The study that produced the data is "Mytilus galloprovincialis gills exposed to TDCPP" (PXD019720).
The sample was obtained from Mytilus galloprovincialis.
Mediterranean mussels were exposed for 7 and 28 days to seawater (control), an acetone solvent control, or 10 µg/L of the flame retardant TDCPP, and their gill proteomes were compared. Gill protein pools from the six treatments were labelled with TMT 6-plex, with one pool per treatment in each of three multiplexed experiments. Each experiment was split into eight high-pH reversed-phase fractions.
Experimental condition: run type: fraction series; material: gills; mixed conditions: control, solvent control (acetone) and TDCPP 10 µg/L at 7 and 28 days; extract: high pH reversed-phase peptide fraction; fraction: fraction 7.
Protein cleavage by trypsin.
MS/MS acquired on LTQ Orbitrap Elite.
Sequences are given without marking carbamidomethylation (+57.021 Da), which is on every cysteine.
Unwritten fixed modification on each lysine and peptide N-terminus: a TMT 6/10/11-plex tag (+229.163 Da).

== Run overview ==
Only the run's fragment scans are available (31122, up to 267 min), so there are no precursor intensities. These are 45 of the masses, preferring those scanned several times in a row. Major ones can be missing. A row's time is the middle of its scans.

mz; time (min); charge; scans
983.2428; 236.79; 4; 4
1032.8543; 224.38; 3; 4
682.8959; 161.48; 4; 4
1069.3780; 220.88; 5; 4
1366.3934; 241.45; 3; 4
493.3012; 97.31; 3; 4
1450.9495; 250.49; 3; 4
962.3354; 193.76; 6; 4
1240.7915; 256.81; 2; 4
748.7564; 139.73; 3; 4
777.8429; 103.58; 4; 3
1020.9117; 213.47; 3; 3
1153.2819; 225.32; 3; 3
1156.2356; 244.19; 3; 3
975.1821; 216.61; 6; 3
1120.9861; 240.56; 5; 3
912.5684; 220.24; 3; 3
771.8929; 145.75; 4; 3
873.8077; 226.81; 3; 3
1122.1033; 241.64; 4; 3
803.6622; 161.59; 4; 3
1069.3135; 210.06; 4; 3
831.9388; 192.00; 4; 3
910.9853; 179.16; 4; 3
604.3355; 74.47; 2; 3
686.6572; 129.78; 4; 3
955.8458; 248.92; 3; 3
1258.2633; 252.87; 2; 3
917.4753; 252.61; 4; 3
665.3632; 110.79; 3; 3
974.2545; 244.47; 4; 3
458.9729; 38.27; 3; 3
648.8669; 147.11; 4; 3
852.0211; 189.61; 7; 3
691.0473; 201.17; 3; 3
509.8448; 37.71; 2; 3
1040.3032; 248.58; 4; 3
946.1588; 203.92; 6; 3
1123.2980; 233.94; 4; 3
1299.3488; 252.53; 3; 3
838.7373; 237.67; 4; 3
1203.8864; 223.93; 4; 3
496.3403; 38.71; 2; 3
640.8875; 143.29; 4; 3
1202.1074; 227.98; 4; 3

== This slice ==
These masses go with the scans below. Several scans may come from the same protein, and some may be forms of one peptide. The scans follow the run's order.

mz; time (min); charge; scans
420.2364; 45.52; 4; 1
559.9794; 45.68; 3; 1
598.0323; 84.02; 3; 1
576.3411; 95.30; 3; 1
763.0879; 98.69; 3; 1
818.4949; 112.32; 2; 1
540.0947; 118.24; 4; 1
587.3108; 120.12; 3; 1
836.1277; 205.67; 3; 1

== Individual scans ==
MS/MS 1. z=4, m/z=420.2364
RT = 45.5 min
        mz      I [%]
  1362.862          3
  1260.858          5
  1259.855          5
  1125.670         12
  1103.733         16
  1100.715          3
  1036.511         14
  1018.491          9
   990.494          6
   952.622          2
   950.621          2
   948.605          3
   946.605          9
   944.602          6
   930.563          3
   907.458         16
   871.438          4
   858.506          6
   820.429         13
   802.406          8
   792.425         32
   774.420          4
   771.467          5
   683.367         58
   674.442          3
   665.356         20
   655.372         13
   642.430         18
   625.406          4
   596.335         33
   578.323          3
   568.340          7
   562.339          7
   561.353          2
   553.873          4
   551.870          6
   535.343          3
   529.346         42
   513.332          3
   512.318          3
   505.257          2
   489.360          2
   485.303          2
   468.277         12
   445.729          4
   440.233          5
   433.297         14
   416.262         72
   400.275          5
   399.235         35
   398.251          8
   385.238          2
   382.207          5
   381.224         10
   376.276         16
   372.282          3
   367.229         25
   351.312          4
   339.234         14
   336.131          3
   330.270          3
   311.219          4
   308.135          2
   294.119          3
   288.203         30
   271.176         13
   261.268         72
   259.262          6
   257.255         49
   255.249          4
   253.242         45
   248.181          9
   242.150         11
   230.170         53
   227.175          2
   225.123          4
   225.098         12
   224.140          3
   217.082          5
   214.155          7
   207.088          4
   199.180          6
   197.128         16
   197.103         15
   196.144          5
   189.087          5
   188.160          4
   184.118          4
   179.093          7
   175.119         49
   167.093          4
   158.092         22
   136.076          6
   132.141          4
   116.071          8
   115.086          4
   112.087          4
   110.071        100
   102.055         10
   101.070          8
Best hit: HTQSHSELIQLR (confidence 0.99)
Peaks accounted for:
ion	m/z
y1	175.119
y2	288.203
y3	416.262
y4	529.346
y5	642.430
y6	771.467
y7	858.506
b1	367.229
b1++	184.118
b2	468.277
b3	596.335
b4	683.367
b5	820.429
b6	907.458
y1-NH3	158.092
y2-NH3	271.176
y3-H2O	398.251
y3-NH3	399.235
y4-NH3	512.318
y5-NH3	625.406
b3-H2O	578.323
b4-H2O	665.356
b7-H2O	1018.491
a1	339.234
a3	568.340
a4	655.372
SE-CO internal	189.087
SH-CO internal	197.103
LI-CO internal	199.180
SH-H2O internal	207.088
IQ-CO internal	214.155
SE internal	217.082
SH internal	225.098
LI internal	227.175
IQ internal	242.150
Q immonium	101.070
E immonium	102.055
H immonium	110.071
R-NH3 immonium	112.087
intact tag	230.170

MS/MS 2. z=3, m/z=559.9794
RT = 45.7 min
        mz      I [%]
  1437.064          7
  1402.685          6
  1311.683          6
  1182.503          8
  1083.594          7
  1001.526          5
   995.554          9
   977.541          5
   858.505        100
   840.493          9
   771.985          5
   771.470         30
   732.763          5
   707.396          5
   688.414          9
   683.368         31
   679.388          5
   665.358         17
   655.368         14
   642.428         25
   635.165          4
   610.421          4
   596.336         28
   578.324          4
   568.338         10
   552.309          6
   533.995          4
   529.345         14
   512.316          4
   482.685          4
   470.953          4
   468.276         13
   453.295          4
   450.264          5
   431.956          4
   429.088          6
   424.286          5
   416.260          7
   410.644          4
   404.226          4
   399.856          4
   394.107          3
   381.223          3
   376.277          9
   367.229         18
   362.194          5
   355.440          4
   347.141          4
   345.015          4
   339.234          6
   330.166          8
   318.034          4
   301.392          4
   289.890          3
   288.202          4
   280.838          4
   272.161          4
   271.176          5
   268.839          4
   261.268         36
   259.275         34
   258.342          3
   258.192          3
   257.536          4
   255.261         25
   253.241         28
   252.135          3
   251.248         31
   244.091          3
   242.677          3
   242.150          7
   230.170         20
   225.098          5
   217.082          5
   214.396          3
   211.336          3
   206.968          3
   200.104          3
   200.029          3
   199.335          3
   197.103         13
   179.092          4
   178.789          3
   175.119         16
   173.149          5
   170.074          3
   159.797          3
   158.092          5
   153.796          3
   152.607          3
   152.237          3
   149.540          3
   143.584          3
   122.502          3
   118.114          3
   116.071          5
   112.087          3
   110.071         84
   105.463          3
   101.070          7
The same neutral mass as scan 1, at another charge and at about the same time. Recurring here: that scan's b4, y1, y2, y3, y4, y5, y6 and y7.
Best hit: HTQSHSELIQLR (confidence 0.99)
Peaks accounted for:
ion	m/z
y1	175.119
y2	288.202
y3	416.260
y4	529.345
y5	642.428
y6	771.470
y7	858.505
y8	995.554
y11	1311.683
b1	367.229
b2	468.276
b3	596.336
b4	683.368
y1-NH3	158.092
y2-NH3	271.176
y4-NH3	512.316
y7-H2O	840.493
y8-H2O	977.541
b2-H2O	450.264
b3-H2O	578.324
b4-H2O	665.358
a1	339.234
a3	568.338
a4	655.368
SH-CO internal	197.103
SE internal	217.082
SH internal	225.098
IQ internal	242.150
SEL internal	330.166
Q immonium	101.070
H immonium	110.071
R-NH3 immonium	112.087
intact tag	230.170

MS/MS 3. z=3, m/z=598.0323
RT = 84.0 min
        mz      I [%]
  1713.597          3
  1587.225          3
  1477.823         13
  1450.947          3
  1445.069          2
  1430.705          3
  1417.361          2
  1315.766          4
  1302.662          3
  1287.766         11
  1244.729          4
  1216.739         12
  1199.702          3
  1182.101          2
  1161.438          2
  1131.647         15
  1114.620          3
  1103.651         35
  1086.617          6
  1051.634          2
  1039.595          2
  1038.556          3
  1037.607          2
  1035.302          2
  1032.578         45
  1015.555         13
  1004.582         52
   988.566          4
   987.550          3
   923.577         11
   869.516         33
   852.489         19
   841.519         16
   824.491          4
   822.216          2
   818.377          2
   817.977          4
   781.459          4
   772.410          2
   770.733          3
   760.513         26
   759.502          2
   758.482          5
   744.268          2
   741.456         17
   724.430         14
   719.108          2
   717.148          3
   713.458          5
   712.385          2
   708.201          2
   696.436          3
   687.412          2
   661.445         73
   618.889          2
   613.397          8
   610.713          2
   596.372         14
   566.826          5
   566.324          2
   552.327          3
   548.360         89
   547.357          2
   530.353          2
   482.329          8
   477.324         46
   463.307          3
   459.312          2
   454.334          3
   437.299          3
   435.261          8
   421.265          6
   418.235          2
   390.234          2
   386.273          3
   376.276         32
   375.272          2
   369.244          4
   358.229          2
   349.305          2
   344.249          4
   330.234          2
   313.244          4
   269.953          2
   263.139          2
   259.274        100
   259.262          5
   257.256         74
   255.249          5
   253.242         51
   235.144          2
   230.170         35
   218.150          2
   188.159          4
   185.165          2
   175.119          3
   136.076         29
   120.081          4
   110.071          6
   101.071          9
Best hit: RINQQYVIATK (confidence 0.99)
Peaks accounted for:
ion	m/z
y1	376.276
y2	477.324
y3	548.360
y4	661.445
y5	760.513
y6	923.577
y7	1051.634
b1	386.273
b3	613.397
b4	741.456
b5	869.516
b5++	435.261
b6	1032.578
b7	1131.647
b7++	566.324
b8	1244.729
b9	1315.766
y2-H2O	459.312
y3-H2O	530.353
b2-NH3	482.329
b3-NH3	596.372
b4-NH3	724.430
b5-NH3	852.489
b6-NH3	1015.555
b7-NH3	1114.620
a4	713.458
a5	841.519
a6	1004.582
a7	1103.651
a8	1216.739
a9	1287.766
YV-CO internal	235.144
YV internal	263.139
Q immonium	101.071
Y immonium	136.076
intact tag	230.170

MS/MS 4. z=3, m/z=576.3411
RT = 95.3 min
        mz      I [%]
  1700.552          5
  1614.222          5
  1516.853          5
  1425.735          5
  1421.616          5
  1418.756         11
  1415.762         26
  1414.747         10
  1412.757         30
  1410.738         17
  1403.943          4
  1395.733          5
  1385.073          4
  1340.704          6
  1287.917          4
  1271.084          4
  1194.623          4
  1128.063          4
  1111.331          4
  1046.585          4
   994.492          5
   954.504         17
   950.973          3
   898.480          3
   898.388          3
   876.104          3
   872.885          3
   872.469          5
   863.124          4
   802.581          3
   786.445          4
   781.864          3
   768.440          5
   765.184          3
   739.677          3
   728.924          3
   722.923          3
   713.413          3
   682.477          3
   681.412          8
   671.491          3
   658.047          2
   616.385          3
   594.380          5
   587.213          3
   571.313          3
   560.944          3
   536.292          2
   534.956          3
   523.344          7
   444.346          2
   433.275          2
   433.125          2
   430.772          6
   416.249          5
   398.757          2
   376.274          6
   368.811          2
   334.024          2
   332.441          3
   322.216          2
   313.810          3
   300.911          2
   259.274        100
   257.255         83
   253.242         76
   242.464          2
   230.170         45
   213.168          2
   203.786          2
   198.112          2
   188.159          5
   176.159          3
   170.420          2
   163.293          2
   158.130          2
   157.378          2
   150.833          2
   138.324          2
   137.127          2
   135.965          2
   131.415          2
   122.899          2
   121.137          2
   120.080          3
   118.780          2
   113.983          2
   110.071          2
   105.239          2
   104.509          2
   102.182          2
Best hit: WKGESSAFK (confidence 0.90)
Peaks accounted for:
ion	m/z
y1	376.274
y2	523.344
y3	594.380
y4	681.412
y5	768.440
y7	954.504
b1	416.249
F immonium	120.080
intact tag	230.170

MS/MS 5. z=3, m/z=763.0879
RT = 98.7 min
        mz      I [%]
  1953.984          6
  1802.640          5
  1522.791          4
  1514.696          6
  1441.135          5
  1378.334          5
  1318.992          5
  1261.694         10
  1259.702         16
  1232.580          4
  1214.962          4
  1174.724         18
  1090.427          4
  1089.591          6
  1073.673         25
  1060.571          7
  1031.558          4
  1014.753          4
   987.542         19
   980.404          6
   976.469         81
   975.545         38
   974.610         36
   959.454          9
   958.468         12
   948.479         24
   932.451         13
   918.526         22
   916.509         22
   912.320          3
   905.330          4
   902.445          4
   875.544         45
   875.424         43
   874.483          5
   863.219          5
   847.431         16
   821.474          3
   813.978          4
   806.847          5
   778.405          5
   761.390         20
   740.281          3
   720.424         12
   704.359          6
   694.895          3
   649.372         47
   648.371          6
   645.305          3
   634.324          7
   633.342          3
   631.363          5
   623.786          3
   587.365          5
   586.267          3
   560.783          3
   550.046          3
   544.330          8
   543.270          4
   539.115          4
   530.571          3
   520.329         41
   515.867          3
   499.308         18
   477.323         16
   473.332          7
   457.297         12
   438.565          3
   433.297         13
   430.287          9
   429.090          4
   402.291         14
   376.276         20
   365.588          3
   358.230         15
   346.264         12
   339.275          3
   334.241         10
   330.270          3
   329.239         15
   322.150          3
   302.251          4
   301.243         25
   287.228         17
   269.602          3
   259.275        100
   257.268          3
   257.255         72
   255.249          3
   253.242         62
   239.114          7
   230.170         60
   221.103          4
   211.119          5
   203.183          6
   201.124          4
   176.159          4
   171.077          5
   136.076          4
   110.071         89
Best hit: QVSCGNTHTVVLLESGK (confidence 0.99)
Peaks accounted for:
ion	m/z
y1	376.276
y2	433.297
y3	520.329
y4	649.372
y6	875.544
y7	974.610
y8	1073.673
y9	1174.724
b1	358.230
b2	457.297
b3	544.330
b4	704.359
b6	875.424
b7	976.469
y4-H2O	631.363
b7-H2O	958.468
b7-NH3	959.454
a6	847.431
a7	948.479
H immonium	110.071
intact tag	230.170

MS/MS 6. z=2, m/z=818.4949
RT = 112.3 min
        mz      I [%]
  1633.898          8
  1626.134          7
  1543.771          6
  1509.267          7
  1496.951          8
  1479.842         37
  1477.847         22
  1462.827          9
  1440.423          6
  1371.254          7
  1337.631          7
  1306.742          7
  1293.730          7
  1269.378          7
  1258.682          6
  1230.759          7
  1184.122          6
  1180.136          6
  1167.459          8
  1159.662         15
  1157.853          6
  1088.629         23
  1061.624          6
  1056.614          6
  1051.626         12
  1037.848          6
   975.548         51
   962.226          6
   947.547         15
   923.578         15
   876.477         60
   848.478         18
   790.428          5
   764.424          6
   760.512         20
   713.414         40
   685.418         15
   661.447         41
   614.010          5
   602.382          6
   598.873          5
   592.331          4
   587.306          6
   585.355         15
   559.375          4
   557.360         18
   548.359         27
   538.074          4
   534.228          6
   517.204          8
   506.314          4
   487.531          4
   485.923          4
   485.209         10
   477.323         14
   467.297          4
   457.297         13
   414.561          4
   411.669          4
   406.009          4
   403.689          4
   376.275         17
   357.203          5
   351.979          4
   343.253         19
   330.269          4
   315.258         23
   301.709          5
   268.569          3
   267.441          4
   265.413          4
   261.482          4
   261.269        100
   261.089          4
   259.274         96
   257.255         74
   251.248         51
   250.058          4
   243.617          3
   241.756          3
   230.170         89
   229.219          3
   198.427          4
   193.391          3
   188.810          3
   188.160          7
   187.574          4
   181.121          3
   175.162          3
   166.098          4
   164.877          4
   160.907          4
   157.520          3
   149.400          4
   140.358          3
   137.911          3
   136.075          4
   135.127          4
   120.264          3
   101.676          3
Against scan 3, the neutral mass is about 156.10 Da lighter. Shared peaks include scan 3's y1, y2, y3, y4, y5, y6 and y7. Shifted by that mass: scan 3's b3 to 457.297 (b2 here), b4 to 585.355 (b3 here), b5 to 713.414 (b4 here), b6 to 876.477 (b5 here), b7 to 975.548 (b6 here).
Best hit: INQQYVIATK (confidence 0.99)
Peaks accounted for:
ion	m/z
y1	376.275
y2	477.323
y3	548.359
y4	661.447
y5	760.512
y6	923.578
y7	1051.626
y9	1293.730
b1	343.253
b2	457.297
b3	585.355
b4	713.414
b5	876.477
b6	975.548
b7	1088.629
b8	1159.662
a1	315.258
a3	557.360
a4	685.418
a5	848.478
a6	947.547
NQQY internal	534.228
Y immonium	136.075
intact tag	230.170

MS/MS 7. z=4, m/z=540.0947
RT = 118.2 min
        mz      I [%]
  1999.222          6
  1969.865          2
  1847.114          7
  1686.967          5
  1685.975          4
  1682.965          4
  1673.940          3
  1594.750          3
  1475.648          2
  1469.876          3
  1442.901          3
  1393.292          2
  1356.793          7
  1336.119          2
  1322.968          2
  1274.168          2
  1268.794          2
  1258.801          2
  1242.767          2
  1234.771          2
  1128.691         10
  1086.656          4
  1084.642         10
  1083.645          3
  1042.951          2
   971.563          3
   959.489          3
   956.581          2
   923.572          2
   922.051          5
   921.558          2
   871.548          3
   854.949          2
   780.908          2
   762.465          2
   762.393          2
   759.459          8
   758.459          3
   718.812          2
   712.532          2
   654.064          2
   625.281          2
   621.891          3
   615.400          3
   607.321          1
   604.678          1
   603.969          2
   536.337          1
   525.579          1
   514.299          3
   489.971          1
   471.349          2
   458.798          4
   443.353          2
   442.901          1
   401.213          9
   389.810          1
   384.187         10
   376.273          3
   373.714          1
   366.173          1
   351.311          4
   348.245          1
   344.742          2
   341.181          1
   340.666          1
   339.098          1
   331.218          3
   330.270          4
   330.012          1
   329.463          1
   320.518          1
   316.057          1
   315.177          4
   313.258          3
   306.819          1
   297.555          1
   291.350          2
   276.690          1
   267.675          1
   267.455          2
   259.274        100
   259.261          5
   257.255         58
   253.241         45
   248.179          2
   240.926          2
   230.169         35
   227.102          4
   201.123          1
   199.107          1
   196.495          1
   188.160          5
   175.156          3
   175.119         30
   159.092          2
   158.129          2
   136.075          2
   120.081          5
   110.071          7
Best hit: TKIDIGSIKLPER (confidence 0.99)
Peaks accounted for:
ion	m/z
y1	175.119
y3	401.213
y4	514.299
y5	871.548
y7++	536.337
y8	1128.691
y10	1356.793
y11	1469.876
b1	331.218
b2++	344.742
b4++	458.798
y3-NH3	384.187
b8-H2O	1268.794
intact tag	230.169

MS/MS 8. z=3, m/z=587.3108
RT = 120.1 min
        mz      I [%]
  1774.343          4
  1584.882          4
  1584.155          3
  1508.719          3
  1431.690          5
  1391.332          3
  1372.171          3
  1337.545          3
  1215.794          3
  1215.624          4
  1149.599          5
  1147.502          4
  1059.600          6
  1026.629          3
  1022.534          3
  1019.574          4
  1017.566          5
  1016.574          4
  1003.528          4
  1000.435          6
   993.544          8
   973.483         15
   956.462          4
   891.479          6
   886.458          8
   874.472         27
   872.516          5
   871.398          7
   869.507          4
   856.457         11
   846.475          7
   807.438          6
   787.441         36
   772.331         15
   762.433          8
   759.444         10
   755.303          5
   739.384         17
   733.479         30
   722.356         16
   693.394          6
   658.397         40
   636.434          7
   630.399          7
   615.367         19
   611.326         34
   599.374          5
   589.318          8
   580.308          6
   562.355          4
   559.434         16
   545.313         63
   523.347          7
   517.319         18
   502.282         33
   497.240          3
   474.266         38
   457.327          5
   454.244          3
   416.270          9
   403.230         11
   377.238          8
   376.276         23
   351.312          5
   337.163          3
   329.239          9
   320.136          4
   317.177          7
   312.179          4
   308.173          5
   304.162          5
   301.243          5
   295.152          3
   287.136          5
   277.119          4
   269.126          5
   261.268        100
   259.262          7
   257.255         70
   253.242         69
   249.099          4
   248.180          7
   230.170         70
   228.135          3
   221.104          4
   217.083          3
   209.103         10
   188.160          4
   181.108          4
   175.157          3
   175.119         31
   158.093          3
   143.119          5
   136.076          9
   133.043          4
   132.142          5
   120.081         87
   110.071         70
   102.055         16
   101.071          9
Best hit: VSELESFQHAVER (confidence 0.99)
Peaks accounted for:
ion	m/z
y1	175.119
y2	304.162
y3	403.230
y4	474.266
y5	611.326
y6	739.384
y7	886.458
y8	973.483
y12	1431.690
b1	329.239
b2	416.270
b3	545.313
b4	658.397
b5	787.441
b6	874.472
b8	1149.599
y1-NH3	158.093
y2-NH3	287.136
y6-NH3	722.356
y8-NH3	956.462
b6-H2O	856.457
b7-H2O	1003.528
a1	301.243
a3	517.319
a4	630.399
a5	759.444
a6	846.475
HA-CO internal	181.108
HA internal	209.103
SE internal	217.083
HAV internal	308.173
QHA internal	337.163
Q immonium	101.071
E immonium	102.055
H immonium	110.071
F immonium	120.081
intact tag	230.170
Probable co-eluting peptide: GTGGIFEVCWNHR (3+, m/z 587.96): y2 312.179, b4 502.282, b5 615.367, b6 762.433, y5 772.331, y6 871.398, b7 891.479, y7 1000.435

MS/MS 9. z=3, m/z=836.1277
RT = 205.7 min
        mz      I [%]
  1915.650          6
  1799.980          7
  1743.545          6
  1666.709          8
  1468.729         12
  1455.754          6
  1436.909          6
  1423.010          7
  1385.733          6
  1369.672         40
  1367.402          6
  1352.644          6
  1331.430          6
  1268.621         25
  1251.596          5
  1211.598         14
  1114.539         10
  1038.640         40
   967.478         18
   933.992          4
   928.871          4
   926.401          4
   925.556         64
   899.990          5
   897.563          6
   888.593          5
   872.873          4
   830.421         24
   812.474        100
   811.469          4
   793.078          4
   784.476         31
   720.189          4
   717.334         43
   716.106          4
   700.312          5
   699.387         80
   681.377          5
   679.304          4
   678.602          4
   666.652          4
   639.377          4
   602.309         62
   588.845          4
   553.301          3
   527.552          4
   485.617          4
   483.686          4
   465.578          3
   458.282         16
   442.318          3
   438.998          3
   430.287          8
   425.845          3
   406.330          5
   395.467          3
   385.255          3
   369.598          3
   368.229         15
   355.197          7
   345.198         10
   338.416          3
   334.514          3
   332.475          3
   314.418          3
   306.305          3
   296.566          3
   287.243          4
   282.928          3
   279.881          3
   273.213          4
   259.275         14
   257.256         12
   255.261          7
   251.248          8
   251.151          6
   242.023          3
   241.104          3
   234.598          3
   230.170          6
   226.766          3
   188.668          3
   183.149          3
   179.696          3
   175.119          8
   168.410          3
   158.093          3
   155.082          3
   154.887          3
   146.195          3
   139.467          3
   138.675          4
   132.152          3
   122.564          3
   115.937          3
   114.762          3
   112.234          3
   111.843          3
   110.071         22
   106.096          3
Best hit: DLPSGLLLVTGPFHLN(deam)GCPLR (confidence 0.99)
Peaks accounted for:
ion	m/z
y1	175.119
y3	385.255
y5	602.309
y6	717.334
y7	830.421
y8	967.478
y9	1114.539
y10	1211.598
y11	1268.621
y12	1369.672
y13	1468.729
b1	345.198
b2	458.282
b5	699.387
b6	812.474
b7	925.556
b8	1038.640
y1-NH3	158.093
y3-NH3	368.229
y6-NH3	700.312
y11-NH3	1251.596
y12-NH3	1352.644
b5-H2O	681.377
a2	430.287
a6	784.476
a7	897.563
GP internal	155.082
HL internal	251.151
LPSG internal	355.197
H immonium	110.071
intact tag	230.170

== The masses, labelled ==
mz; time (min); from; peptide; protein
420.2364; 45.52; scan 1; HTQSHSELIQLR; Uncharacterized protein (A0A8B6DLG9)
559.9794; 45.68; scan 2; HTQSHSELIQLR; Uncharacterized protein (A0A8B6DLG9)
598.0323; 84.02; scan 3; RINQQYVIATK; Large ribosomal subunit protein eL6 (A0A8B6EI40)
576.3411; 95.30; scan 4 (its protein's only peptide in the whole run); WKGESSAFK; Uncharacterized protein (A0A8B6BK61) (rests on one peptide)
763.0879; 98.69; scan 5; QVSCGNTHTVVLLESGK; X-linked retinitis pigmentosa GTPase regulator (A0A8B6GPM0)
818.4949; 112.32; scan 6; INQQYVIATK; Large ribosomal subunit protein eL6 (A0A8B6EI40)
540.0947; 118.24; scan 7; TKIDIGSIKLPER; Large ribosomal subunit protein eL6 (A0A8B6EI40)
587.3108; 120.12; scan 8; VSELESFQHAVER; Uncharacterized protein (A0A8B6DLG9)
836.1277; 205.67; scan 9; DLPSGLLLVTGPFHLN(deam)GCPLR; Large ribosomal subunit protein eL6 (A0A8B6EI40)

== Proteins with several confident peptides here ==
- Scans 1, 2 and 8: 2 peptides of Uncharacterized protein (MGAL_10B076897, A0A8B6DLG9). These scans cover residues 362-373 and 425-437 of its 529 residues.
- Scans 3, 6, 7 and 9: 4 peptides of Large ribosomal subunit protein eL6 (MGAL_10B089532, A0A8B6EI40). These scans cover residues 92-136 of its 216 residues.